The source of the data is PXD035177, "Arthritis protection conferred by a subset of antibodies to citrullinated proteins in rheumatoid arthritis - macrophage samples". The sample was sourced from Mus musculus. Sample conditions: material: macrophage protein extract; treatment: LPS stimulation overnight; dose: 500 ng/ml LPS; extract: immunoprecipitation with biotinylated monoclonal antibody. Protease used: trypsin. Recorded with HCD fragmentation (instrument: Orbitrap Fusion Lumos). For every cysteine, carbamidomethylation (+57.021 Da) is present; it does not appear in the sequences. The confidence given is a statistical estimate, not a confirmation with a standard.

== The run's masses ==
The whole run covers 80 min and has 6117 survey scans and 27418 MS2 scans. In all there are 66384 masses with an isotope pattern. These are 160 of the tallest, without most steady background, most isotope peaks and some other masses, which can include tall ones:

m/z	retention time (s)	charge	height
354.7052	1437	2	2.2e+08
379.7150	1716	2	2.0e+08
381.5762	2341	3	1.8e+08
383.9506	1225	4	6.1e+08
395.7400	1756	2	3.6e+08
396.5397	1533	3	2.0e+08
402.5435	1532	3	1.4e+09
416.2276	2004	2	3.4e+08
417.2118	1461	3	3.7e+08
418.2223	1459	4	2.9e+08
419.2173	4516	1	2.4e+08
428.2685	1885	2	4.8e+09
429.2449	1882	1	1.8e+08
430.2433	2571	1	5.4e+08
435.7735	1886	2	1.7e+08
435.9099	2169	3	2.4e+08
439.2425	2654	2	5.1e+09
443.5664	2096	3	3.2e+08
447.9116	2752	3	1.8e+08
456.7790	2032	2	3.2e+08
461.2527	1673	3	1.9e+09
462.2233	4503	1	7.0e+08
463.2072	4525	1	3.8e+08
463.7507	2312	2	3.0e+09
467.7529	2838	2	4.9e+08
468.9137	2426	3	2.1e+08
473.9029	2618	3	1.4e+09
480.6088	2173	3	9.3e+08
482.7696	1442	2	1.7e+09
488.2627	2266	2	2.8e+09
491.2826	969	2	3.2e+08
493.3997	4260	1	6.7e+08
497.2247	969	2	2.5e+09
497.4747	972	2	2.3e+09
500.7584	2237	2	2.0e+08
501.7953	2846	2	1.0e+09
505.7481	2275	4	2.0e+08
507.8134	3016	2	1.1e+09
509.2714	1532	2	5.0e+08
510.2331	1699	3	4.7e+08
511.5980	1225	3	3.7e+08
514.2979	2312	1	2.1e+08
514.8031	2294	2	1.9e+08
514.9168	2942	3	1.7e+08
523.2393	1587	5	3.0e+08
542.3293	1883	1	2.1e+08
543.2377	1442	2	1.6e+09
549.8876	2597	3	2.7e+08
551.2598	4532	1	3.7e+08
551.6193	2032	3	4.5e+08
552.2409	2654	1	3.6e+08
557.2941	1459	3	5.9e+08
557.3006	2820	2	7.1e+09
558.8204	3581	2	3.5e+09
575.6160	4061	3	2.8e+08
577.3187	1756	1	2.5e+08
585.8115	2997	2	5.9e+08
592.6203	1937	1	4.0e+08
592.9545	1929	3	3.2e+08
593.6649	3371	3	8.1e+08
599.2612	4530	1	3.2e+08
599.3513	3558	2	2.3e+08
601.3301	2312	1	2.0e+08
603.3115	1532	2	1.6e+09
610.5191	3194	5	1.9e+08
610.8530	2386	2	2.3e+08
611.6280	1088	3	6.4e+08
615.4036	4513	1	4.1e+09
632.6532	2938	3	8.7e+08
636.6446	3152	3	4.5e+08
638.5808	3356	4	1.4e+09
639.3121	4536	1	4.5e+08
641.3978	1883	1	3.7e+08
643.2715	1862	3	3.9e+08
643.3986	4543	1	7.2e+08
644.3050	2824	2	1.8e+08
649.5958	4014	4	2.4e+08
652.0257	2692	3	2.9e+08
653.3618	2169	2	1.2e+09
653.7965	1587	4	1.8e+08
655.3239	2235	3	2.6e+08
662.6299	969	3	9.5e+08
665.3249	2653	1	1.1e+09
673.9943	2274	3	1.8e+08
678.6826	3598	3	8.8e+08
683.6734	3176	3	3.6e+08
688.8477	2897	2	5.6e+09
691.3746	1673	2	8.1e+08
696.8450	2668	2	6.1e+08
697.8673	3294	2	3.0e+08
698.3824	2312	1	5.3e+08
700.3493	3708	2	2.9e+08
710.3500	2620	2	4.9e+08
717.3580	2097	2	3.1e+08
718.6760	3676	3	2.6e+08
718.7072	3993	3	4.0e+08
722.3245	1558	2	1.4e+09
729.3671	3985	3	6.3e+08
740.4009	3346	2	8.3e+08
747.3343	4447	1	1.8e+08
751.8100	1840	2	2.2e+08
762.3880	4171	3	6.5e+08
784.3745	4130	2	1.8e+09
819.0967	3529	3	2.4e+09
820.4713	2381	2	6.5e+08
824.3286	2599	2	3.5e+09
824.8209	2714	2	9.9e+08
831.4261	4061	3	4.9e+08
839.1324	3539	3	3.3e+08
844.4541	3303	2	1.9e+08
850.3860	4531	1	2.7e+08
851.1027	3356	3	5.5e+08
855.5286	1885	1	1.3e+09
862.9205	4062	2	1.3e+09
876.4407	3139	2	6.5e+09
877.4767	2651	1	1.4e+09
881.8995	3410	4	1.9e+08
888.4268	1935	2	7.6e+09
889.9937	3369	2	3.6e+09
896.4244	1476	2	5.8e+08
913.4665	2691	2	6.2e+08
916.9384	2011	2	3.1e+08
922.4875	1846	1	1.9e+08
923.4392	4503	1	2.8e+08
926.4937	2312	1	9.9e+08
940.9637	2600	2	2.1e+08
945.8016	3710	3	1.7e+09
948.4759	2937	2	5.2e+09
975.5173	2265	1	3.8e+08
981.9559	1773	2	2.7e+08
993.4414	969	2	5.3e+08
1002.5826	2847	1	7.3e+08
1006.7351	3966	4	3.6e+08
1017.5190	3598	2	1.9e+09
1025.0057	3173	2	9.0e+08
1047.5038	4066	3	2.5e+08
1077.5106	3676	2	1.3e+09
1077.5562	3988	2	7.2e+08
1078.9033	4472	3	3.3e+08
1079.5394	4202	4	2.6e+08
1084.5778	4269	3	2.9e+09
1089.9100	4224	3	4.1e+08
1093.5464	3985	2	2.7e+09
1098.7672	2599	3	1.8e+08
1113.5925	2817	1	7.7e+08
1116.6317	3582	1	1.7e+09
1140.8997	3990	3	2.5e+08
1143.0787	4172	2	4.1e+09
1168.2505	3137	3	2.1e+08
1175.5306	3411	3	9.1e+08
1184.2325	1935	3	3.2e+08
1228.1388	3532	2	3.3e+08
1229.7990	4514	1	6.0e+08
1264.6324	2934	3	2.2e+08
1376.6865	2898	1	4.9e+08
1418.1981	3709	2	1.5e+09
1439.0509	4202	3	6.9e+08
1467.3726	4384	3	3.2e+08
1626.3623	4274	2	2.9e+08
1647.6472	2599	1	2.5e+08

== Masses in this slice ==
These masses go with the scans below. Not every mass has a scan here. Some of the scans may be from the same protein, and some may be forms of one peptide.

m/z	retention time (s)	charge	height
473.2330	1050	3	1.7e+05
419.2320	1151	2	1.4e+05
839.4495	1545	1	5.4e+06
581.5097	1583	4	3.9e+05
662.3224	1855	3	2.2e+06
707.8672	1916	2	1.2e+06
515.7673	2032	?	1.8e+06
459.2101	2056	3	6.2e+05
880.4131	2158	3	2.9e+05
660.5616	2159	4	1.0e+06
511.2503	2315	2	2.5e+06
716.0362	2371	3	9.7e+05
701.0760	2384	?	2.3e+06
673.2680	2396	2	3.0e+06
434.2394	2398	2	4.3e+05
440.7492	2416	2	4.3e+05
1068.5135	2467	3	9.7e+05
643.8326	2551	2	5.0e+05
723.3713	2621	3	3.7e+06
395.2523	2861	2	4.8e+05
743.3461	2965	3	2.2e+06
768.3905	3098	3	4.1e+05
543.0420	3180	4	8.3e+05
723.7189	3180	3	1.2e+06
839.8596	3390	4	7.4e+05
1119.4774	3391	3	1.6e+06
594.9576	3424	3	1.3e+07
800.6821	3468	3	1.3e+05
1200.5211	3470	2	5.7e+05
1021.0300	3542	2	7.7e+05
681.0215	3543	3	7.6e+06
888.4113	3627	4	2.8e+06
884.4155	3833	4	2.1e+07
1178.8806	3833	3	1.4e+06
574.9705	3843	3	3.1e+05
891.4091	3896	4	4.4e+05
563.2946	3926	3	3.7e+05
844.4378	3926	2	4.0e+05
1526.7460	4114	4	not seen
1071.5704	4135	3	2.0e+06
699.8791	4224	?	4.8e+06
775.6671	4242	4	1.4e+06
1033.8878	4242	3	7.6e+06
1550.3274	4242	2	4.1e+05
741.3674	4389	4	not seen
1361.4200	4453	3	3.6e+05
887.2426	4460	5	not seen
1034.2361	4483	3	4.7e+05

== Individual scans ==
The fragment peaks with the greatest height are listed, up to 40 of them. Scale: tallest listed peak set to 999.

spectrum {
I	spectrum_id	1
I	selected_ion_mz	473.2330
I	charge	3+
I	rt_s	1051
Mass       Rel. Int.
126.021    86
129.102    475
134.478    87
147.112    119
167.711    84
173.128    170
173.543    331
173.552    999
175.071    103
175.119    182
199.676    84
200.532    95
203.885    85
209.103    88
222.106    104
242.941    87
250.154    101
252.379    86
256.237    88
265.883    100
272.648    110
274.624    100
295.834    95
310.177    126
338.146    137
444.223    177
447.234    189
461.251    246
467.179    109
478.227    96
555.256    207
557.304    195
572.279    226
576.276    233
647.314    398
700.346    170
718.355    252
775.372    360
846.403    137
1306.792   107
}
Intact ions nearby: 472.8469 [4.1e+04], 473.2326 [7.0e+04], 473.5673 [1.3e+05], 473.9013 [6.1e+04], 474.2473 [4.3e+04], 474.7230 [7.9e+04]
Suggested sequence: KWEQAGAAEHYK
Match probability: 99%
Ions assigned: 129.102 [y1-H2O], 147.112 [y1], 310.177 [y2], 338.146 [AEH internal], 444.223 [b3], 447.234 [y3], 555.256 [b4-NH3], 572.279 [b4], 576.276 [y4], 647.314 [y5], 700.346 [b6], 718.355 [y6], 775.372 [y7], 846.403 [y8]

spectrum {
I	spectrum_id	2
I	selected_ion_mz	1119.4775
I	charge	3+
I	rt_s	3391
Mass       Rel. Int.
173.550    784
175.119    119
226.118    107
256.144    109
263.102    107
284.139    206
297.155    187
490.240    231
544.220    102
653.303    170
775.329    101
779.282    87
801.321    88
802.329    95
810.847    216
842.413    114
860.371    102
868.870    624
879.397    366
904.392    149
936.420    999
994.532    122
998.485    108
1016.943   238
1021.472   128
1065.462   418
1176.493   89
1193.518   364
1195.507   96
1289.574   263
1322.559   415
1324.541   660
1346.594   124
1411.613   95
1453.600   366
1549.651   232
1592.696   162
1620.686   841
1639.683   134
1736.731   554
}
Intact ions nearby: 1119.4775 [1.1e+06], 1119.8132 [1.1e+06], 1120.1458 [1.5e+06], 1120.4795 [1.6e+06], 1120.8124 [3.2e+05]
Suggested sequence: FDSDAENPRYEPQAPWMEQEGPEYWER
Match probability: 99%
Ions assigned: 175.119 [y1], 226.118 [PQ internal], 256.144 [PW-CO internal], 263.102 [b2], 284.139 [PW internal], 297.155 [PQA internal], 490.240 [y3], 544.220 [PWME internal], 653.303 [y4], 775.329 [b13^2], 779.282 [b7], 801.321 [PWMEQE internal], 802.329 [b14-NH3^2], 810.847 [b14^2], 868.870 [y13^2], 879.397 [y6], 904.392 [y14^2], 936.420 [y7], 1016.943 [y16^2], 1065.462 [y8], 1176.493 [y9-NH3], 1193.518 [y9], 1195.507 [b10], 1289.574 [y20^2], 1322.559 [y10], 1324.541 [b11], 1346.594 [y21^2], 1453.600 [y11], 1549.651 [b13], 1592.696 [a14], 1620.686 [b14], 1639.683 [y12], 1736.731 [y13]

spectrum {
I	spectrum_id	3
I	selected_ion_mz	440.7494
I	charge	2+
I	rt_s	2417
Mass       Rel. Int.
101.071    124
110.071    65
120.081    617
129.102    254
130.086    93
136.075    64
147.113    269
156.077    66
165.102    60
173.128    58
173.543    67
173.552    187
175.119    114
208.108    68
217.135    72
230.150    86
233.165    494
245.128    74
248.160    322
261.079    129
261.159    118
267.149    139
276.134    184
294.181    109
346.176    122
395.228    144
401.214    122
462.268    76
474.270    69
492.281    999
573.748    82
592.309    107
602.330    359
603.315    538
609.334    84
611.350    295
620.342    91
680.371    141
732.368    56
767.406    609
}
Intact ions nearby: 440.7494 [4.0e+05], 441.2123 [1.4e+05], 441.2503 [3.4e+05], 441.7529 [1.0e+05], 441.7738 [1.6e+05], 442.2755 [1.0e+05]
Suggested sequence: IFQPFTK
Match probability: 99%
Ions assigned: 101.071 [Imm-Q], 120.081 [Imm-F], 129.102 [y1-H2O], 130.086 [y1-NH3], 147.113 [y1], 217.135 [PF-CO internal], 230.150 [y2-H2O], 233.165 [a2], 245.128 [PF internal], 248.160 [y2], 261.159 [b2], 276.134 [FQ internal], 346.176 [PFT internal], 395.228 [y3], 474.270 [y4-H2O], 492.281 [y4], 602.330 [y5-H2O], 603.315 [y5-NH3], 620.342 [y5], 767.406 [y6]

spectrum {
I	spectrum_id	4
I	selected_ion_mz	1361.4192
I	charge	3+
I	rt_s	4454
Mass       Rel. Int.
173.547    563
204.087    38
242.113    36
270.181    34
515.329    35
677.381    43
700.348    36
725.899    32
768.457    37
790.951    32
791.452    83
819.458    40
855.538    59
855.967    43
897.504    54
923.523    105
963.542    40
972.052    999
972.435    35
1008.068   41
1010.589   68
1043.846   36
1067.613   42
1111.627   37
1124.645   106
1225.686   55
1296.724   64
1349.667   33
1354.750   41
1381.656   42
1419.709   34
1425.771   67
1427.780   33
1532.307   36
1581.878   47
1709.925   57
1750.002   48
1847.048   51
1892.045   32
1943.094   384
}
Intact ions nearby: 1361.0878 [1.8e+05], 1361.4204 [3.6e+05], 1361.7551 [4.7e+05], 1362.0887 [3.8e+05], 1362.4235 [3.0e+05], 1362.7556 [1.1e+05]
Suggested sequence: VLGISGLQELTLENLEVTGTAPPPLLEATGPDLNILNLR via the M+1 peak
Match probability: 90%
Ions assigned: 270.181 [b3], 515.329 [y4], 768.457 [b8], 855.538 [y7], 897.504 [b9], 923.523 [y17^2], 963.542 [y18-NH3^2], 972.052 [y18^2], 1010.589 [b10], 1067.613 [y9], 1111.627 [b11], 1124.645 [y10], 1225.686 [y11], 1296.724 [y12], 1425.771 [y13], 1709.925 [b16], 1892.045 [b18-H2O], 1943.094 [y18]

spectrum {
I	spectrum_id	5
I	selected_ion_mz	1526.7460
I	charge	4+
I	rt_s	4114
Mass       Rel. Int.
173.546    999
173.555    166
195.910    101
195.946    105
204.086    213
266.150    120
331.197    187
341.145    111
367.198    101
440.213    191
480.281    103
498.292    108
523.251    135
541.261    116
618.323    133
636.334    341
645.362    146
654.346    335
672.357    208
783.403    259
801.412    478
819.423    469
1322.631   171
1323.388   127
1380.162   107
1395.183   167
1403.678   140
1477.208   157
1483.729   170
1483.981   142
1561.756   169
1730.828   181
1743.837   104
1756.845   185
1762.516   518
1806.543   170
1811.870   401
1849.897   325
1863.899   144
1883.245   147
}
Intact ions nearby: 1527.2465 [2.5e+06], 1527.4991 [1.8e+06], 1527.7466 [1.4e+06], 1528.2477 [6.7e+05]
Suggested sequence: none found

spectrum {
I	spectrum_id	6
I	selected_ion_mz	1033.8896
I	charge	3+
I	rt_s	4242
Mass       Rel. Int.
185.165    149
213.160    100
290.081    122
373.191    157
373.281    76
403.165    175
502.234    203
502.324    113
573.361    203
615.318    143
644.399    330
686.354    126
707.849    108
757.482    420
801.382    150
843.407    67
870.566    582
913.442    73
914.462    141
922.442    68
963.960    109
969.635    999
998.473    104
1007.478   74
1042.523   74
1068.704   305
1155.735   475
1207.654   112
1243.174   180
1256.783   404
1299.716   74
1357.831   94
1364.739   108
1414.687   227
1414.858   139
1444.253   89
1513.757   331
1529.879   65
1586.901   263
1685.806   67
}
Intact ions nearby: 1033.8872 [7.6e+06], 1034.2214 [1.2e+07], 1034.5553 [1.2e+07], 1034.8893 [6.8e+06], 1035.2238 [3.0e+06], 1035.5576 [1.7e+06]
Suggested sequence: VLCELADLQDKEVGDGTTSVVIIAAELLK
Match probability: 99%
Ions assigned: 185.165 [a2], 213.160 [b2], 290.081 [CE internal], 373.191 [b3], 373.281 [y3], 403.165 [LCE internal], 502.234 [b4], 502.324 [y4], 573.361 [y5], 615.318 [b5], 644.399 [y6], 686.354 [b6], 707.849 [b12^2], 757.482 [y7], 801.382 [b7], 843.407 [b15^2], 870.566 [y8], 913.442 [b17-H2O^2], 914.462 [b8], 922.442 [b17^2], 963.960 [b18-H2O^2], 969.635 [y9], 1007.478 [b19-H2O^2], 1042.523 [b9], 1068.704 [y10], 1155.735 [y11], 1207.654 [y23^2], 1243.174 [y24^2], 1256.783 [y12], 1299.716 [y25^2], 1357.831 [y13], 1414.687 [b12], 1414.858 [y14], 1444.253 [y27^2], 1513.757 [b13], 1529.879 [y15], 1586.901 [y16], 1685.806 [b15]

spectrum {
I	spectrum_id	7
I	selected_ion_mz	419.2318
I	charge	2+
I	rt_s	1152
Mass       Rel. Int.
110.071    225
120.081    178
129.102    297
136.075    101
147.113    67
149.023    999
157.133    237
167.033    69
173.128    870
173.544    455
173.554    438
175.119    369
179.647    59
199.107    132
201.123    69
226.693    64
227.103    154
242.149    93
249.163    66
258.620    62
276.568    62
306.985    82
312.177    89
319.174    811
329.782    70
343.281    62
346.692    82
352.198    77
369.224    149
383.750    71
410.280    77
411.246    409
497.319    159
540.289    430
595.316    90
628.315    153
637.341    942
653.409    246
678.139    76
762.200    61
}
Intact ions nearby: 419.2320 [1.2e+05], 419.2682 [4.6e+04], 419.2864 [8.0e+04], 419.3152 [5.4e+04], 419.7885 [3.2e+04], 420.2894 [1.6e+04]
Suggested sequence: SLPEVHR
Match probability: 99%
Ions assigned: 110.071 [Imm-H], 173.128 [a2], 175.119 [y1], 199.107 [PE-CO internal], 201.123 [b2], 227.103 [PE internal], 312.177 [y2], 319.174 [y5^2], 411.246 [y3], 540.289 [y4], 637.341 [y5]

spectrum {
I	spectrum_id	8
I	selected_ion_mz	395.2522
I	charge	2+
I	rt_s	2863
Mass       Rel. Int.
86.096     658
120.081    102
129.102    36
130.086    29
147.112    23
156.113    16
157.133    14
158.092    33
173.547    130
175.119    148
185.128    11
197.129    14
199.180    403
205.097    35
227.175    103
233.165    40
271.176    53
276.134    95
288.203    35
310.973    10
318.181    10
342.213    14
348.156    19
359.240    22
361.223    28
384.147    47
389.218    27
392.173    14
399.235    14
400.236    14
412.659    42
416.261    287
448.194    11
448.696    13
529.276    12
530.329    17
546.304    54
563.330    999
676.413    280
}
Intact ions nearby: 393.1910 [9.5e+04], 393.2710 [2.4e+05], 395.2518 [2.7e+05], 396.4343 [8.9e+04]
Suggested sequence: ILFGALR
Match probability: 99%
Ions assigned: 86.096 [Imm-L/I], 120.081 [Imm-F], 157.133 [AL-CO internal], 158.092 [y1-NH3], 175.119 [y1], 185.128 [AL internal], 199.180 [a2], 205.097 [FG internal], 227.175 [b2], 271.176 [y2-NH3], 276.134 [FGA internal], 288.203 [y2], 318.181 [LFG internal], 342.213 [y3-NH3], 359.240 [y3], 389.218 [LFGA internal], 399.235 [y4-NH3], 416.261 [y4], 546.304 [y5-NH3], 563.330 [y5], 676.413 [y6]

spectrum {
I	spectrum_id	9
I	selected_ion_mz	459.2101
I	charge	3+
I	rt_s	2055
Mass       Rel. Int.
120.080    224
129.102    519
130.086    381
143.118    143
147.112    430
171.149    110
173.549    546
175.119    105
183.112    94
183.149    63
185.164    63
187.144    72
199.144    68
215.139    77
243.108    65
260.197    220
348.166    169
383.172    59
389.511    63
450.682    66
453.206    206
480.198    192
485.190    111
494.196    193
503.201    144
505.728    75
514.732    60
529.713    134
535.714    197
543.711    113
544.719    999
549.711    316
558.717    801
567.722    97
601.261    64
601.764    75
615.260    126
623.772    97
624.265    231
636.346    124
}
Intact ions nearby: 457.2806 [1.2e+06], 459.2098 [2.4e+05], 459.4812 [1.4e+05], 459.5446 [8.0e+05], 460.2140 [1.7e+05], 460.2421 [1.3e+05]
Suggested sequence: unknown

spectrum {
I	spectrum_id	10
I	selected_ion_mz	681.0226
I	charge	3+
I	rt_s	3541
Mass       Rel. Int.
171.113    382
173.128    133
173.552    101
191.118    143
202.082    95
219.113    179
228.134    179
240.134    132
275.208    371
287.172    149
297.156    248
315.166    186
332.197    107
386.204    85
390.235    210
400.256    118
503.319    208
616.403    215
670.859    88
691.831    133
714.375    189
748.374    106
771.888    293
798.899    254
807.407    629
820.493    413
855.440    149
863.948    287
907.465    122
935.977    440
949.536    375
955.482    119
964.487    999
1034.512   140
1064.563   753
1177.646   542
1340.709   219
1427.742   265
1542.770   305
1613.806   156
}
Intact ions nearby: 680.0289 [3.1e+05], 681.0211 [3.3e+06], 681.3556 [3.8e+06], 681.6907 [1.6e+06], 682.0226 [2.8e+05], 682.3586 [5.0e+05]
Suggested sequence: LGGSLADSYLDEGFLLDKK
Match probability: 99%
Ions assigned: 171.113 [b2], 202.082 [GGS internal], 228.134 [b3], 275.208 [y2], 287.172 [a4], 297.156 [b4-H2O], 315.166 [b4], 390.235 [y3], 503.319 [y4], 616.403 [y5], 670.859 [y11^2], 714.375 [y12^2], 771.888 [y13^2], 798.899 [y14-NH3^2], 807.407 [y14^2], 820.493 [y7], 855.440 [y15-NH3^2], 863.948 [y15^2], 907.465 [y16^2], 935.977 [y17^2], 949.536 [y8], 955.482 [y18-H2O^2], 964.487 [y18^2], 1064.563 [y9], 1177.646 [y10], 1340.709 [y11], 1427.742 [y12], 1542.770 [y13], 1613.806 [y14]

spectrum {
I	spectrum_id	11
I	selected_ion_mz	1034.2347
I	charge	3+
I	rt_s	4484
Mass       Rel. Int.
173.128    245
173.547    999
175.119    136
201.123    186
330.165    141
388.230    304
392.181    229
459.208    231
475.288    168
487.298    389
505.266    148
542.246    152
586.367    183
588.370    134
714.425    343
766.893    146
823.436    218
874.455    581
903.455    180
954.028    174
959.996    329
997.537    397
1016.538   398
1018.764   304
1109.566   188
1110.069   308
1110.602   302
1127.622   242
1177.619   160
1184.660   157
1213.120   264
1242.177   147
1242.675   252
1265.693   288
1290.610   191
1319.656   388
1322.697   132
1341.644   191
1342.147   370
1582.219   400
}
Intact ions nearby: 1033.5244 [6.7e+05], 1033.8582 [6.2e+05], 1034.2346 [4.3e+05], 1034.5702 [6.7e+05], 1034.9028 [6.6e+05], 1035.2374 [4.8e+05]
Suggested sequence: LYDIILQNLVELLQLPGLEEDRTFQK
Match probability: 60%
Ions assigned: 392.181 [b3], 505.266 [b4], 1242.177 [y21^2], 1242.675 [y21^2 13C], 1319.656 [y11]

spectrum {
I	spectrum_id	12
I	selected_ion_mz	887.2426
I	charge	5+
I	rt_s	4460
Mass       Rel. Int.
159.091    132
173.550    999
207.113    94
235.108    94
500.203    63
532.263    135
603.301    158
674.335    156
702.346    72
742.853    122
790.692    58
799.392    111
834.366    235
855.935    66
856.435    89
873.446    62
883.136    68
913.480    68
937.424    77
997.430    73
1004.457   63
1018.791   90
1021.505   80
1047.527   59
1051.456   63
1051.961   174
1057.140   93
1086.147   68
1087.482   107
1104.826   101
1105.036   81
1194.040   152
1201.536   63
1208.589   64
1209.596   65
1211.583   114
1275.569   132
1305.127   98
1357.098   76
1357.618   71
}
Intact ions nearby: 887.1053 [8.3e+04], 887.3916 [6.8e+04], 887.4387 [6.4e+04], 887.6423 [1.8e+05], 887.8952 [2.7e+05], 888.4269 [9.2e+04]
Suggested sequence: NKDHGMLSAAASLGMILLWDVDGGLTQIDKYLYSSEDYIK via the M+1 peak
Match probability: 55%
Ions assigned: 159.091 [Imm-W], 742.853 [b15^2], 799.392 [b16^2], 855.935 [b17^2], 856.435 [b17^2 13C], 937.424 [b9-NH3], 1004.457 [y8], 1211.583 [y21^2]

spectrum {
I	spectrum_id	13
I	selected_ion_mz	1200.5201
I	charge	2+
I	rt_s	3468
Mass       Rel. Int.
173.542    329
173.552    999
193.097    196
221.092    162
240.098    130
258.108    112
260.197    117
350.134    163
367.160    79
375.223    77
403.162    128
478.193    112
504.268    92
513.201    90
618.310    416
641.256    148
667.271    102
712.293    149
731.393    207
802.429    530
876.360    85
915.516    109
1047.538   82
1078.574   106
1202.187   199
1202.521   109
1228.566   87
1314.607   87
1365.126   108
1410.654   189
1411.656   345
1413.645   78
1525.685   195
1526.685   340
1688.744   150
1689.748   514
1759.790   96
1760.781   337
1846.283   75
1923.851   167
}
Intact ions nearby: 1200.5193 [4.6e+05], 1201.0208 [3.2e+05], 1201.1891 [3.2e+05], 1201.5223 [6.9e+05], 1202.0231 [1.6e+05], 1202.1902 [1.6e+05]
Suggested sequence: GYEQYAYDGCDYIALNEDLK
Match probability: 99%
Ions assigned: 193.097 [a2], 221.092 [b2], 240.098 [EQ-H2O internal], 258.108 [EQ internal], 260.197 [y2], 350.134 [b3], 375.223 [y3], 478.193 [b4], 504.268 [y4], 513.201 [YAYD internal], 618.310 [y5], 641.256 [b5], 712.293 [b6], 731.393 [y6], 802.429 [y7], 915.516 [y8], 1078.574 [y9], 1410.654 [y12], 1525.685 [y13], 1526.685 [y13 13C], 1688.744 [y14], 1759.790 [y15]

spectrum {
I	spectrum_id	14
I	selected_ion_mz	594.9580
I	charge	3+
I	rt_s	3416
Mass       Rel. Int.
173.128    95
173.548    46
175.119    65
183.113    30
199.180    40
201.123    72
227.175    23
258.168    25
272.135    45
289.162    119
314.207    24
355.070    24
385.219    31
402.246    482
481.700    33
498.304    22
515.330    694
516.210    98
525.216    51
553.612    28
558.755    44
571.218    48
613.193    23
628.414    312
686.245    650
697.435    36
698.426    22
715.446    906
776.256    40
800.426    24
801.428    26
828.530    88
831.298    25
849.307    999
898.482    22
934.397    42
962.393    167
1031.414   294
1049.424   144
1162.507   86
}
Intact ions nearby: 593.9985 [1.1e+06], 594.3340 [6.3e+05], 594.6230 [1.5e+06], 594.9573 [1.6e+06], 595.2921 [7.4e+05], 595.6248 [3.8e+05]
Suggested sequence: no confident match

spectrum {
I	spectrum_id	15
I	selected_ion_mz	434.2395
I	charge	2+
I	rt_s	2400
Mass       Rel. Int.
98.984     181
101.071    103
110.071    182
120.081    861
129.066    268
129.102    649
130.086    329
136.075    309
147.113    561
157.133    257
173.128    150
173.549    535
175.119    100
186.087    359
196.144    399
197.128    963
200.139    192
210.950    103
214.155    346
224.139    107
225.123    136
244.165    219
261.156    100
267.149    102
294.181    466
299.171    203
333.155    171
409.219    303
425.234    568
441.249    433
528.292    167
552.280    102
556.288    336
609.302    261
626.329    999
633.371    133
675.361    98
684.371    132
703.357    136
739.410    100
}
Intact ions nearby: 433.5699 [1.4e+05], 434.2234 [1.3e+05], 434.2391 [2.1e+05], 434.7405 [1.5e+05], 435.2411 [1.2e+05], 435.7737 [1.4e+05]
Suggested sequence: QIGQFFK
Match probability: 99%
Ions assigned: 101.071 [a1], 120.081 [Imm-F], 129.102 [y1-H2O], 130.086 [y1-NH3], 147.113 [y1], 186.087 [GQ internal], 214.155 [a2], 224.139 [b2-H2O], 225.123 [b2-NH3], 294.181 [y2], 299.171 [b3], 333.155 [GQF internal], 409.219 [b4-H2O], 425.234 [p-H2O^2], 441.249 [y3], 552.280 [y4-NH3], 556.288 [b5-H2O], 609.302 [y5-NH3], 626.329 [y5], 703.357 [b6-H2O], 739.410 [y6]

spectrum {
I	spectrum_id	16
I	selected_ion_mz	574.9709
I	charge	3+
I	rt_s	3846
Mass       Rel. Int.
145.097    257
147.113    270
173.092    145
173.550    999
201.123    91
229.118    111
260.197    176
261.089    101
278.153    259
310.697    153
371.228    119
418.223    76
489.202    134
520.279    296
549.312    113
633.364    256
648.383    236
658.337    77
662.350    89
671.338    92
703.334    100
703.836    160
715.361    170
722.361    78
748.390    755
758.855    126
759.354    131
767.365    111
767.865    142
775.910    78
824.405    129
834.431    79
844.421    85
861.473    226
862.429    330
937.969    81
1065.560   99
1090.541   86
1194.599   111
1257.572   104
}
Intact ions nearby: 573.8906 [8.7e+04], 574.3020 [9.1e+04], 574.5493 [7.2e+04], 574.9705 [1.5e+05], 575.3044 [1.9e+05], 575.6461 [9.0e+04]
Suggested sequence: TADKIEGFLDIMEIK
Match probability: 99%
Ions assigned: 145.097 [a2], 147.113 [y1], 173.092 [b2], 201.123 [LD-CO internal], 229.118 [LD internal], 260.197 [y2], 261.089 [ME internal], 371.228 [y3-H2O], 489.202 [DIME internal], 520.279 [y4], 633.364 [y5], 658.337 [b6], 715.361 [b7], 748.390 [y6], 775.910 [y13^2], 834.431 [a8], 844.421 [b8-H2O], 861.473 [y7], 862.429 [b8], 1065.560 [y9], 1090.541 [b10], 1194.599 [y10]

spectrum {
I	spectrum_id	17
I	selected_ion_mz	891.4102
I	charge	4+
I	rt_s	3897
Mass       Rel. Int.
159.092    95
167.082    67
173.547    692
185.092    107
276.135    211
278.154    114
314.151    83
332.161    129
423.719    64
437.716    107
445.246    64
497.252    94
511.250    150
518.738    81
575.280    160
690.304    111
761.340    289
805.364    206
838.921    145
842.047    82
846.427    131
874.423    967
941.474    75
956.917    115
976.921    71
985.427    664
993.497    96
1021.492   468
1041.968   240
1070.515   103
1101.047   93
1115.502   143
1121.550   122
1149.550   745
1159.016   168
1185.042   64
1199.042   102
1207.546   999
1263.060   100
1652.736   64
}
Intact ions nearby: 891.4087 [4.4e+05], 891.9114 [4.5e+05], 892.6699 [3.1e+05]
Suggested sequence: FRCPEALFQPSFLGMES(+27.99)CGIHETTFNSIMK
Match probability: 35%
Ions assigned: 167.082 [PS-H2O internal], 185.092 [PS internal], 276.135 [FQ internal], 278.154 [y2], 314.151 [PSF-H2O internal], 332.161 [PSF internal], 437.716 [b7^2], 445.246 [PSFL internal], 511.250 [b8^2], 575.280 [b9^2], 690.304 [b5], 761.340 [b6], 805.364 [y21^3], 846.427 [a7], 874.423 [b7], 941.474 [y8], 956.917 [y16^2], 976.921 [y17-NH3^2], 985.427 [y17^2], 993.497 [a8], 1021.492 [b8], 1041.968 [y18^2], 1070.515 [y9], 1115.502 [y19^2], 1121.550 [a9], 1149.550 [b9], 1159.016 [y20^2], 1199.042 [y21-NH3^2], 1207.546 [y21^2], 1263.060 [y22-NH3^2], 1652.736 [y14]

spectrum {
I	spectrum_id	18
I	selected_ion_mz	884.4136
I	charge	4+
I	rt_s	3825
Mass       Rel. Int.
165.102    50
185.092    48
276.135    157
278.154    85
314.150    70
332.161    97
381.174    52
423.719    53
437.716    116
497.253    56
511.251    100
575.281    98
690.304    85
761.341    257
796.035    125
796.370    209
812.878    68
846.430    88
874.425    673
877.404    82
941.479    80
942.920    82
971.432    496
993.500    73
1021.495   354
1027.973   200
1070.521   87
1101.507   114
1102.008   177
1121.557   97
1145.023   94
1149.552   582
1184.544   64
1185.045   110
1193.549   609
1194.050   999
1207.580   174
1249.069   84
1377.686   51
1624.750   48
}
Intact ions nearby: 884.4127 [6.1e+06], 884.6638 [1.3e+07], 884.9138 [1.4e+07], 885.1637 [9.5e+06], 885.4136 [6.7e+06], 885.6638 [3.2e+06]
Suggested sequence: FRCPEALFQPSFLGMESCGIHETTFNSIMK
Match probability: 99%
Ions assigned: 185.092 [PS internal], 276.135 [FQ internal], 278.154 [y2], 314.150 [PSF-H2O internal], 332.161 [PSF internal], 381.174 [b6^2], 437.716 [b7^2], 511.251 [b8^2], 575.281 [b9^2], 690.304 [b5], 761.341 [b6], 796.035 [y21^3], 796.370 [y21^3 13C], 812.878 [y14^2], 846.430 [a7], 874.425 [b7], 877.404 [y15^2], 941.479 [y8], 942.920 [y16^2], 971.432 [y17^2], 993.500 [a8], 1021.495 [b8], 1027.973 [y18^2], 1070.521 [y9], 1101.507 [y19^2], 1102.008 [y19^2 13C], 1121.557 [a9], 1145.023 [y20^2], 1149.552 [b9], 1184.544 [y21-H2O^2], 1185.045 [y21-NH3^2], 1193.549 [y21^2], 1194.050 [y21^2 13C], 1207.580 [y10], 1249.069 [y22-NH3^2], 1377.686 [y12], 1624.750 [y14]

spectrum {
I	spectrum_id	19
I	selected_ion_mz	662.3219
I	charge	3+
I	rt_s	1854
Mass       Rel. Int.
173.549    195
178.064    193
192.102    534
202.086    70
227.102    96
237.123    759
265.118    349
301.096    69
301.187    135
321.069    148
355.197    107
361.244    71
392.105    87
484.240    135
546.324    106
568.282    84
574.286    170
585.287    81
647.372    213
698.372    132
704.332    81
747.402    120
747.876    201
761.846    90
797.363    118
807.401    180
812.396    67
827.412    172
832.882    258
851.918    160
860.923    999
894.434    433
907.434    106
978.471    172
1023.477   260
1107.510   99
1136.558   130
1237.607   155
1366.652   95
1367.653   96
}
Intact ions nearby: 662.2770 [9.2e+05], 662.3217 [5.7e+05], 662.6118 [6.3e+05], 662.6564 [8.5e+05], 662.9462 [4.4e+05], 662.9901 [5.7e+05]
Suggested sequence: YTPEKETLESCTNATLK
Match probability: 99%
Ions assigned: 227.102 [PE internal], 237.123 [a2], 265.118 [b2], 355.197 [PEK internal], 361.244 [y3], 484.240 [PEKE internal], 546.324 [y5], 574.286 [y15^3], 585.287 [PEKET internal], 647.372 [y6], 698.372 [PEKETL internal], 747.876 [y13^2], 807.401 [y7], 812.396 [y14^2], 851.918 [y15-H2O^2], 860.923 [y15^2], 894.434 [y8], 1023.477 [y9], 1136.558 [y10], 1237.607 [y11], 1366.652 [y12], 1367.653 [y12 13C]

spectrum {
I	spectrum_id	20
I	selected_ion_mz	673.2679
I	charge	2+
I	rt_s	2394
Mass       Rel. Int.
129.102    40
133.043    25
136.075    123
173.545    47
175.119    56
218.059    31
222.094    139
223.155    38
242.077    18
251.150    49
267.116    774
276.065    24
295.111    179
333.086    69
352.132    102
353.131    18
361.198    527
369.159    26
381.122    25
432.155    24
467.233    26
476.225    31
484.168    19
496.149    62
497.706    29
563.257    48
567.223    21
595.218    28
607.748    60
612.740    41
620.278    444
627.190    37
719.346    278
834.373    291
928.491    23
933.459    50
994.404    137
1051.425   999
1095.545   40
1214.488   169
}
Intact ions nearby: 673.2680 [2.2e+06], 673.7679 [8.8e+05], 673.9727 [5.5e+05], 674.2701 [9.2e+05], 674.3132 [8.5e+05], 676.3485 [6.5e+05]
Suggested sequence: MYGCDVGSDWR
Match probability: 99%
Ions assigned: 133.043 [Imm-C(cam)], 136.075 [Imm-Y], 175.119 [y1], 218.059 [GC internal], 267.116 [a2], 276.065 [CD internal], 295.111 [b2], 333.086 [GCD internal], 352.132 [b3], 361.198 [y2], 381.122 [YGC internal], 432.155 [GCDV internal], 476.225 [y3], 496.149 [YGCD internal], 497.706 [y8^2], 563.257 [y4], 607.748 [y10^2], 620.278 [y5], 627.190 [b5], 719.346 [y6], 834.373 [y7], 994.404 [y8], 1051.425 [y9], 1214.488 [y10]

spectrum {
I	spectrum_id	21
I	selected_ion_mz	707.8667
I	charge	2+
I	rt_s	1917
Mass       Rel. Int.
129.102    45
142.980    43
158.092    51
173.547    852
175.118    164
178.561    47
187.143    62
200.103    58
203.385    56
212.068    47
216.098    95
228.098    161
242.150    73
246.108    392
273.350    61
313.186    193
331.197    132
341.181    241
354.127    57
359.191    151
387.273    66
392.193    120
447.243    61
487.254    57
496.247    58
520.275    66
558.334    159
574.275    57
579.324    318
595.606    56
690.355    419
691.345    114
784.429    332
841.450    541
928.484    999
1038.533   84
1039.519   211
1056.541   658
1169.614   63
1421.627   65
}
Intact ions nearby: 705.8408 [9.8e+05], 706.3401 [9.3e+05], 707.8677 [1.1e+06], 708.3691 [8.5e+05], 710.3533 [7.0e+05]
Suggested sequence: SGTIQSGPEGNLVR
Match probability: 99%
Ions assigned: 158.092 [y1-NH3], 175.118 [y1], 216.098 [QS internal], 228.098 [b3-H2O], 242.150 [IQ internal], 246.108 [b3], 331.197 [a4], 341.181 [b4-H2O], 359.191 [b4], 387.273 [y3], 487.254 [b5], 558.334 [y5], 574.275 [b6], 784.429 [y7], 841.450 [y8], 928.484 [y9], 1038.533 [y10-H2O], 1039.519 [y10-NH3], 1056.541 [y10], 1169.614 [y11]

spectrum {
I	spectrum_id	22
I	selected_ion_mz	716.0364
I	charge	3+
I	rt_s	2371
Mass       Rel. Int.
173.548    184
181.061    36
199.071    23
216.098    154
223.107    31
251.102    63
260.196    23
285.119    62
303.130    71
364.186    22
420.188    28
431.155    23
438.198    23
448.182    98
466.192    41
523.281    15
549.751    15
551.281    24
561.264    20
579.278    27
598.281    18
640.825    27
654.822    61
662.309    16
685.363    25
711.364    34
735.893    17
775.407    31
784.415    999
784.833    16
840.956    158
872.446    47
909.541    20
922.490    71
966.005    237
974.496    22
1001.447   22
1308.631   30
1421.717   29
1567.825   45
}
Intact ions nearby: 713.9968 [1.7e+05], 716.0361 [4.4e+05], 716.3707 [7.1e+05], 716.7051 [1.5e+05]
Suggested sequence: SQSYIPTSGCRPSTGPPLIK
Match probability: 90%
Ions assigned: 199.071 [b2-NH3], 216.098 [b2], 223.107 [SY-CO internal], 251.102 [SY internal], 260.196 [y2], 285.119 [b3-H2O], 303.130 [b3], 364.186 [SYI internal], 438.198 [a4], 448.182 [b4-H2O], 466.192 [b4], 551.281 [a5], 561.264 [b5-H2O], 579.278 [b5], 685.363 [y13^2], 735.893 [y14^2], 775.407 [y15-H2O^2], 784.415 [y15^2], 840.956 [y16^2], 909.541 [y9], 922.490 [y17^2], 966.005 [y18^2], 1567.825 [y15]

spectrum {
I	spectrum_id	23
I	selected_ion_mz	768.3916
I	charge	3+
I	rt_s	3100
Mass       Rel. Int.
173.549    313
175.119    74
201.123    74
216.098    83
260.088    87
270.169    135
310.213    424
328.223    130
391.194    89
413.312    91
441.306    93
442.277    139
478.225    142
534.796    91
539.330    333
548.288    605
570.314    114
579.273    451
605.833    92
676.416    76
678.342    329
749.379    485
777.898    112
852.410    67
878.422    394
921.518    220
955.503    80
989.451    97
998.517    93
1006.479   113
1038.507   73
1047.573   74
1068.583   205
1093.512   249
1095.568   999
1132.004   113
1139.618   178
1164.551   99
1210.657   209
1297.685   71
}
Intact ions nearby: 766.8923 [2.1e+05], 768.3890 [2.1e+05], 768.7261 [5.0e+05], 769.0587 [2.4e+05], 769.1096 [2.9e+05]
Suggested sequence: ALALGHLSSAFAASQEAVTSSER
Match probability: 99%
Ions assigned: 175.119 [y1], 201.123 [LS internal], 216.098 [SQ internal], 391.194 [y3], 478.225 [y4], 534.796 [b11^2], 570.314 [b12^2], 579.273 [y5], 605.833 [b13^2], 676.416 [b7], 678.342 [y6], 749.379 [y7], 777.898 [b16^2], 878.422 [y8], 921.518 [b10], 989.451 [y9-NH3], 1006.479 [y9], 1068.583 [b11], 1093.512 [y10], 1139.618 [b12], 1164.551 [y11], 1210.657 [b13], 1297.685 [b14]
Probably mixed in: LTLLPPTSPGDTVPK [z=2] - 328.223 [b3], 441.306 [b4], 998.517 [y10], 1095.568 [y11]

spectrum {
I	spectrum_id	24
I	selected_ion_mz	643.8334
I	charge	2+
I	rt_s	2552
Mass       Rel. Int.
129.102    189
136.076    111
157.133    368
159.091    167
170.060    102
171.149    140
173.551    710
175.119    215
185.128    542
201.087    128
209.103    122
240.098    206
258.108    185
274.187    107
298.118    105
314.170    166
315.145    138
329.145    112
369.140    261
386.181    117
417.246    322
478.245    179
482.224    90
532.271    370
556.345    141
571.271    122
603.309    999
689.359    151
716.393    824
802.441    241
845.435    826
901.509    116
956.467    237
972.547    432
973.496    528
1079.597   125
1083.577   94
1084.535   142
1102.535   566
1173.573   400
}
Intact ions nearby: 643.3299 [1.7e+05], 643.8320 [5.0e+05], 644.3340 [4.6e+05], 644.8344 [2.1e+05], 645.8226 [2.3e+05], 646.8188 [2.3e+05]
Suggested sequence: IAEQELADLER
Match probability: 99%
Ions assigned: 157.133 [a2], 175.119 [y1], 185.128 [b2], 201.087 [AE internal], 240.098 [EQ-H2O internal], 258.108 [EQ internal], 314.170 [b3], 329.145 [AEQ internal], 417.246 [y3], 478.245 [y8-H2O^2], 532.271 [y4], 571.271 [b5], 603.309 [y5], 716.393 [y6], 845.435 [y7], 956.467 [y8-NH3], 973.496 [y8], 1084.535 [y9-H2O], 1102.535 [y9], 1173.573 [y10]

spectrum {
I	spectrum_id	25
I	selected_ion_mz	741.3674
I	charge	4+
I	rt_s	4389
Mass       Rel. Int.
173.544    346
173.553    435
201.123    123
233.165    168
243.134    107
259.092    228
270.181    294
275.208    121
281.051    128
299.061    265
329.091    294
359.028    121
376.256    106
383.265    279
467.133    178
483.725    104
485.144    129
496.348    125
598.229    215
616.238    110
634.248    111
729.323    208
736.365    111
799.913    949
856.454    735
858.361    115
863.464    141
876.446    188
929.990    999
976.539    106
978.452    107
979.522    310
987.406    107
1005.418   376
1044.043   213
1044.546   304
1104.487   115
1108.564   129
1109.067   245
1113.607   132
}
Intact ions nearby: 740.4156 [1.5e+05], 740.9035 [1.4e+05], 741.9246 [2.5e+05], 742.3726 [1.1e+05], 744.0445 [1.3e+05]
Suggested sequence: EGCSSLLEEVFLDLEQHLNELMTKK
Match probability: 99%
Ions assigned: 201.123 [SL internal], 243.134 [LE internal], 259.092 [EE internal], 275.208 [y2], 329.091 [b3-H2O], 376.256 [y3], 616.238 [b6-H2O], 634.248 [b6], 729.323 [b7-H2O], 799.913 [y13^2], 856.454 [y14^2], 858.361 [b8-H2O], 863.464 [y7], 929.990 [y15^2], 976.539 [y8], 979.522 [y16^2], 987.406 [b9-H2O], 1005.418 [b9], 1044.043 [y17^2], 1044.546 [y17^2 13C], 1104.487 [b10], 1108.564 [y18^2], 1109.067 [y18^2 13C], 1113.607 [y9]

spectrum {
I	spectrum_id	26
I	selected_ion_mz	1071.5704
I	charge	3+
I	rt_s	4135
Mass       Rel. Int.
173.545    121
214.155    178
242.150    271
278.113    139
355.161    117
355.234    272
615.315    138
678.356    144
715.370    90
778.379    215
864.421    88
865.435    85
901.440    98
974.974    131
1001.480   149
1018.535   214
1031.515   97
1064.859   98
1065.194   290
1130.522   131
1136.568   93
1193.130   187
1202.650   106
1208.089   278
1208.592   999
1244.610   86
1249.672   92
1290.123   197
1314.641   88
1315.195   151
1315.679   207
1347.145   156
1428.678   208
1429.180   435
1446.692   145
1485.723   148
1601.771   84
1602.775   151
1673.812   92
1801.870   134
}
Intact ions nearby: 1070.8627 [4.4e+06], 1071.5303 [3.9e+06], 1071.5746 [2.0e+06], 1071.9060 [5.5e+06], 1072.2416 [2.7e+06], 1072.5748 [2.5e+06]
Suggested sequence: LIEEVMIGEDKLIHFSGVALGEACTIVLR
Match probability: 60%
Ions assigned: 715.370 [b6], 1018.535 [y9], 1193.130 [y22^2], 1202.650 [y11], 1249.672 [y23^2], 1315.195 [y24^2]

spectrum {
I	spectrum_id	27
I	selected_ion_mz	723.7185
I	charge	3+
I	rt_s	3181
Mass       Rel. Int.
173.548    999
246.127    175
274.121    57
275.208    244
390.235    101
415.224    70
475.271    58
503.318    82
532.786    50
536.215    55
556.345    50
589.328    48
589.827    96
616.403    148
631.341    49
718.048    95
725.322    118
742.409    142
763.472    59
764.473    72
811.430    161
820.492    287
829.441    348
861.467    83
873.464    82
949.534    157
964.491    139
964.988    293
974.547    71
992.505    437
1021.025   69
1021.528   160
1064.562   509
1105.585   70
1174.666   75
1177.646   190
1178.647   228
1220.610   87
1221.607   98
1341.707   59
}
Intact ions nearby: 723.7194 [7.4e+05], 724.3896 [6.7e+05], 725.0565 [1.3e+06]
Relative to scan 10, this peptide measures about 128.09 Da heavier. Shared peaks include scan 10's y3, y4, y5, y7, y8, y9, y10 and y18^2.
Suggested sequence: KLGGSLADSYLDEGFLLDKK
Match probability: 99%
Ions assigned: 275.208 [y2], 390.235 [y3], 415.224 [b9^2], 475.271 [y8^2], 503.318 [y4], 532.786 [y9^2], 556.345 [b6], 589.328 [y10^2], 616.403 [y5], 718.048 [p-NH3^3], 742.409 [b8], 763.472 [y6], 811.430 [b9-H2O], 820.492 [y7], 829.441 [b9], 949.534 [y8], 964.491 [y18^2], 964.988 [y18^2 13C], 992.505 [b10], 1021.025 [y19^2], 1021.528 [y19^2 13C], 1064.562 [y9], 1105.585 [b11], 1177.646 [y10], 1178.647 [y10 13C], 1220.610 [b12], 1221.607 [b12 13C]

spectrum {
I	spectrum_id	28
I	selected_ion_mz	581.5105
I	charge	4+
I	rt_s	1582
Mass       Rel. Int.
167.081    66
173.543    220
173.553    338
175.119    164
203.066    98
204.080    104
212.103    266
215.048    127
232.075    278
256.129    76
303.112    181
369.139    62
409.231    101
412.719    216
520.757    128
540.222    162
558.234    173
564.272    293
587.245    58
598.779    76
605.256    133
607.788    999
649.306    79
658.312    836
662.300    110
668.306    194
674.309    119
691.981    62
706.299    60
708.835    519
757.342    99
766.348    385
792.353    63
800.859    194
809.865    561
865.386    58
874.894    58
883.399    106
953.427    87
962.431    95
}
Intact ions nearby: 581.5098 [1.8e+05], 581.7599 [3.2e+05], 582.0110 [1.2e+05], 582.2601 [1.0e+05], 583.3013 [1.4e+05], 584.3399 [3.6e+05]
Suggested sequence: ACAPGTFSDTTSSTDVCRPHR
Match probability: 99%
Ions assigned: 175.119 [y1], 203.066 [SD internal], 204.080 [a2], 232.075 [b2], 256.129 [PGT internal], 303.112 [b3], 409.231 [y3], 412.719 [y6^2], 520.757 [y8^2], 540.222 [b6-H2O], 558.234 [b6], 564.272 [y9^2], 598.779 [y10-H2O^2], 605.256 [PGTFSD internal], 607.788 [y10^2], 649.306 [y11-H2O^2], 658.312 [y11^2], 674.309 [y18^3], 708.835 [y12^2], 757.342 [y13-H2O^2], 766.348 [y13^2], 800.859 [y14-H2O^2], 809.865 [y14^2], 874.894 [y15-NH3^2], 883.399 [y15^2], 953.427 [y17-H2O^2], 962.431 [y17^2]

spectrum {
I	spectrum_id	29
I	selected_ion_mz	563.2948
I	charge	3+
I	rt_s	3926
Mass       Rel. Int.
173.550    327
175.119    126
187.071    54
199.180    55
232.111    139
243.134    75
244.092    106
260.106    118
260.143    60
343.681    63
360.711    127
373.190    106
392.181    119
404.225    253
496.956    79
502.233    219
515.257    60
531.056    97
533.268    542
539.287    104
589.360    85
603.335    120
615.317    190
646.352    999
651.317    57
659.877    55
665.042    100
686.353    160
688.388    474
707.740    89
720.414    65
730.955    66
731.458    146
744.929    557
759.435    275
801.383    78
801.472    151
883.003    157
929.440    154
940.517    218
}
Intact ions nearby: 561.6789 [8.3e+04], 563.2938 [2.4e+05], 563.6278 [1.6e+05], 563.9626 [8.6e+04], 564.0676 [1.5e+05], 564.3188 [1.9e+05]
Suggested sequence: CVLELADQILETQR
Match probability: 99%
Ions assigned: 175.119 [y1], 187.071 [AD internal], 232.111 [a2], 243.134 [LE internal], 244.092 [DQ internal], 260.106 [b2], 373.190 [b3], 404.225 [y3], 502.233 [b4], 515.257 [y4-H2O], 533.268 [y4], 615.317 [b5], 646.352 [y5], 686.353 [b6], 759.435 [y6], 801.383 [b7], 929.440 [b8]

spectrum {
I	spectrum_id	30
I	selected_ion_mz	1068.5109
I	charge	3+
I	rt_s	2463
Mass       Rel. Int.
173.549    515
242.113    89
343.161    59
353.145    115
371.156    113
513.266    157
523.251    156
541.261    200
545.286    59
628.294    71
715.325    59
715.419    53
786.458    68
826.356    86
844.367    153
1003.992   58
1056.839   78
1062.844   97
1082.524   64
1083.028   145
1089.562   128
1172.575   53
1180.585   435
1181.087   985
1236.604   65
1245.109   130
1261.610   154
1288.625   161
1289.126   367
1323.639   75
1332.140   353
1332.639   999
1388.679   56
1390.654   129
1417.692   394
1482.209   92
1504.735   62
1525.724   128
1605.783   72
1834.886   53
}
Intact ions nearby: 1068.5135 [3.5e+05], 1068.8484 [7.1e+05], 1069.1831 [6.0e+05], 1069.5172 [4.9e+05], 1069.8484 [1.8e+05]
Suggested sequence: GPSEGISSEPVSAATTQTLEGDSSEAGGQGIRK
Match probability: 90%
Ions assigned: 242.113 [b3], 343.161 [a4], 353.145 [b4-H2O], 371.156 [b4], 513.266 [a6], 523.251 [b6-H2O], 541.261 [b6], 545.286 [y11^2], 628.294 [b7], 715.325 [b8], 715.419 [y7], 786.458 [y8], 826.356 [b9-H2O], 844.367 [b9], 1062.844 [p-NH3^3], 1082.524 [y22^2], 1083.028 [y22^2 13C], 1089.562 [y11], 1180.585 [y24^2], 1181.087 [y24^2 13C], 1236.604 [y25-NH3^2], 1245.109 [y25^2], 1261.610 [y13], 1288.625 [y26^2], 1289.126 [y26^2 13C], 1332.140 [y27^2], 1332.639 [y27^2 13C], 1388.679 [y28^2], 1390.654 [y14]

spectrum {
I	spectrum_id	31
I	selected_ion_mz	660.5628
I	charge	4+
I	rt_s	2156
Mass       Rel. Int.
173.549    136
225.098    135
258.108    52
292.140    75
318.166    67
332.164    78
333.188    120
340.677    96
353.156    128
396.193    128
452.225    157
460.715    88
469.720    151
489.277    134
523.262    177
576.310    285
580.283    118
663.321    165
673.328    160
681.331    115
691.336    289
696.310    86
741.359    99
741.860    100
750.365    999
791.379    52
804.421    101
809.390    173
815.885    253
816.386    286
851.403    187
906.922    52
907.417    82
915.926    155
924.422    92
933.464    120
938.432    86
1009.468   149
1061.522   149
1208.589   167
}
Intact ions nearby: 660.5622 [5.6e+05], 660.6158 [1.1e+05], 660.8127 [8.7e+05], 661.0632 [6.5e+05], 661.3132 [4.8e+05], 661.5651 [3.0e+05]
Suggested sequence: SHQVAGTQEAMPGHFQELDSGVASR
Match probability: 99%
Ions assigned: 225.098 [b2], 258.108 [QE internal], 292.140 [PGH internal], 332.164 [b7-H2O^2], 333.188 [y3], 353.156 [b3], 396.193 [b8-H2O^2], 452.225 [b4], 460.715 [b9-H2O^2], 469.720 [b9^2], 489.277 [y5], 523.262 [b5], 576.310 [y6], 580.283 [b6], 663.321 [b7-H2O], 673.328 [y12^2], 681.331 [b7], 691.336 [y7], 696.310 [PGHFQE internal], 741.359 [y14-H2O^2], 741.860 [y14-H2O^2 13C], 750.365 [y14^2], 791.379 [b8-H2O], 804.421 [y8], 809.390 [b8], 815.885 [y15^2], 816.386 [y15^2 13C], 851.403 [y16^2], 906.922 [y17-H2O^2], 907.417 [y17-NH3^2], 915.926 [y17^2], 933.464 [y9], 938.432 [b9], 1009.468 [b10], 1061.522 [y10], 1208.589 [y11]

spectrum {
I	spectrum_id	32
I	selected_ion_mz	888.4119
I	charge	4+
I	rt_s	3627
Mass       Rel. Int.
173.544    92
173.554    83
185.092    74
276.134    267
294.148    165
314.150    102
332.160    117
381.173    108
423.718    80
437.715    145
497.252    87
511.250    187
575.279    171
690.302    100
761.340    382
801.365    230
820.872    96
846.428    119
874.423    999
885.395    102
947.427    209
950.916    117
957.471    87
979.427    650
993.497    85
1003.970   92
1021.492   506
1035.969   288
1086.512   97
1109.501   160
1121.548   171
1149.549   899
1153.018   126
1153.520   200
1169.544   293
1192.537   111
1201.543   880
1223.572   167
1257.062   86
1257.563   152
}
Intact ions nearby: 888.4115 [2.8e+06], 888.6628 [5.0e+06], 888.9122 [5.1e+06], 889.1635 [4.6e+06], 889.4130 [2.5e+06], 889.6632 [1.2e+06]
Compared with scan 18, the neutral mass is about 15.99 Da heavier. Recurring here: scan 18's b6, b6^2, b7, b7^2, b8, b8^2, b9 and b9^2. Moved by the same mass, divided by the ion's charge: scan 18's y2 to 294.148, y8 to 957.471, y9 to 1086.512, y10 to 1223.572, y14^2 to 820.872.
Suggested sequence: FRCPEALFQPSFLGMESCGIHETTFNSIM(+15.99)K
Match probability: 99%
Ions assigned: 185.092 [PS internal], 276.134 [FQ internal], 294.148 [y2], 314.150 [PSF-H2O internal], 332.160 [PSF internal], 381.173 [b6^2], 437.715 [b7^2], 511.250 [b8^2], 575.279 [b9^2], 690.302 [b5], 761.340 [b6], 801.365 [y21^3], 820.872 [y14^2], 846.428 [a7], 874.423 [b7], 885.395 [y15^2], 947.427 [b16-NH3^2], 950.916 [y16^2], 957.471 [y8], 979.427 [y17^2], 993.497 [a8], 1003.970 [y18-CH4SO^2], 1021.492 [b8], 1035.969 [y18^2], 1086.512 [y9], 1109.501 [y19^2], 1121.548 [a9], 1149.549 [b9], 1153.018 [y20^2], 1153.520 [y20^2 13C], 1169.544 [y21-CH4SO^2], 1192.537 [y21-H2O^2], 1201.543 [y21^2], 1223.572 [y10], 1257.062 [y22-NH3^2], 1257.563 [y22-NH3^2 13C]

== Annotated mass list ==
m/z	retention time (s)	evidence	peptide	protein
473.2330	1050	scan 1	KWEQAGAAEHYK	a variant or close relative of H2-L
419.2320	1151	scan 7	SLPEVHR	Gpr84
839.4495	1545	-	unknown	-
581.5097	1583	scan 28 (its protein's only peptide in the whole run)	ACAPGTFSDTTSSTDVCRPHR	Tnfrsf1b (rests on one peptide)
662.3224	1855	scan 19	YTPEKETLESCTNATLK	Slc7a2
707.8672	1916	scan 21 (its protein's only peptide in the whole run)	SGTIQSGPEGNLVR	Lrrc8c (rests on one peptide)
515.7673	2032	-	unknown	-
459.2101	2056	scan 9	unknown	-
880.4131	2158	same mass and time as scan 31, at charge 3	SHQVAGTQEAMPGHFQELDSGVASR	Gpr84
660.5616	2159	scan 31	SHQVAGTQEAMPGHFQELDSGVASR	Gpr84
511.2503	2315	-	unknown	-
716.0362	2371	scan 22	SQSYIPTSGCRPSTGPPLIK	Plekha2
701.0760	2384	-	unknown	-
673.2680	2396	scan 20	MYGCDVGSDWR	a variant or close relative of H2-L
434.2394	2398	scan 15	QIGQFFK	Slc7a2
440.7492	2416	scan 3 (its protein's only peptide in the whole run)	IFQPFTK	Slc28a2 (rests on one peptide)
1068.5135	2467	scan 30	GPSEGISSEPVSAATTQTLEGDSSEAGGQGIRK	Gpr84
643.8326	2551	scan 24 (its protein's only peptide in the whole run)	IAEQELADLER	Epsti1 (rests on one peptide)
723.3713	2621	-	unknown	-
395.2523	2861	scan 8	ILFGALR	Cd14
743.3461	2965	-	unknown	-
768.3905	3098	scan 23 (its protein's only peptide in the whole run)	ALALGHLSSAFAASQEAVTSSER	Pigs (rests on one peptide)
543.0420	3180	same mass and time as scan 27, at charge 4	KLGGSLADSYLDEGFLLDKK	Cct2
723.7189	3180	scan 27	KLGGSLADSYLDEGFLLDKK	Cct2
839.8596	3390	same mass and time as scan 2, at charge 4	FDSDAENPRYEPQAPWMEQEGPEYWER	H2-L
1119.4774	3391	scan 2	FDSDAENPRYEPQAPWMEQEGPEYWER	H2-L
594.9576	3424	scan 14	unknown	-
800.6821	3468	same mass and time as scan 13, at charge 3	GYEQYAYDGCDYIALNEDLK	a variant or close relative of H2-L
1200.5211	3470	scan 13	GYEQYAYDGCDYIALNEDLK	a variant or close relative of H2-L
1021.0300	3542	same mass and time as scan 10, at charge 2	LGGSLADSYLDEGFLLDKK	Cct2
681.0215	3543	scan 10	LGGSLADSYLDEGFLLDKK	Cct2
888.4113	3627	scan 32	FRCPEALFQPSFLGMESCGIHETTFNSIM(+15.99)K	Actg1 (or a close relative)
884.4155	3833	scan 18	FRCPEALFQPSFLGMESCGIHETTFNSIMK	Actg1 (or a close relative)
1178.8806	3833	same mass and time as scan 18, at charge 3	FRCPEALFQPSFLGMESCGIHETTFNSIMK	Actg1 (or a close relative)
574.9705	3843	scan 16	TADKIEGFLDIMEIK	Plcg2
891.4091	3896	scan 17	FRCPEALFQPSFLGMES(+27.99)CGIHETTFNSIMK (only a guess)	Actg1 (or a close relative), if the peptide is right
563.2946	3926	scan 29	CVLELADQILETQR	Icam1
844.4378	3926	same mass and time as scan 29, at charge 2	CVLELADQILETQR	Icam1
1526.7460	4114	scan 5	unknown	-
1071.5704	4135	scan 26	LIEEVMIGEDKLIHFSGVALGEACTIVLR (uncertain)	Cct2, if the peptide is right
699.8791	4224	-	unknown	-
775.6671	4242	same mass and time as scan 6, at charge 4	VLCELADLQDKEVGDGTTSVVIIAAELLK	Tcp1
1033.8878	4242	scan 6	VLCELADLQDKEVGDGTTSVVIIAAELLK	Tcp1
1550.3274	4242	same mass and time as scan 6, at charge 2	VLCELADLQDKEVGDGTTSVVIIAAELLK	Tcp1
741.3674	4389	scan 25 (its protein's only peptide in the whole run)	EGCSSLLEEVFLDLEQHLNELMTKK	Exoc3 (rests on one peptide)
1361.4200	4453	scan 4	VLGISGLQELTLENLEVTGTAPPPLLEATGPDLNILNLR via the M+1 peak	Cd14
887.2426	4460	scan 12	NKDHGMLSAAASLGMILLWDVDGGLTQIDKYLYSSEDYIK via the M+1 peak (uncertain)	Psmd2, if the peptide is right
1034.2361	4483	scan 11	LYDIILQNLVELLQLPGLEEDRTFQK (uncertain)	Srp68, if the peptide is right

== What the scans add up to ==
- Scans 1, 2, 13 and 20: 4 peptides of H-2 class I histocompatibility antigen, L-D alpha chain (H2-L, P01897) or of its close relatives.
- Scans 4 and 8: 2 peptides of Monocyte differentiation antigen CD14 (Cd14, P10810). These scans cover residues 101-146 of its 366 residues.
- Scans 7, 30 and 31: 3 peptides of G-protein coupled receptor 84 (Gpr84, Q8CIM5). These scans cover residues 224-281 and 290-296 of its 396 residues.
- Scans 10 and 27: 2 peptides of T-complex protein 1 subunit beta (Cct2, P80314). These scans cover residues 204-223 of its 535 residues. Scan 26 may belong here too.
- Scans 15 and 19: 2 peptides of Cationic amino acid transporter 2 (Slc7a2, P18581). These scans cover residues 145-151 and 444-460 of its 657 residues.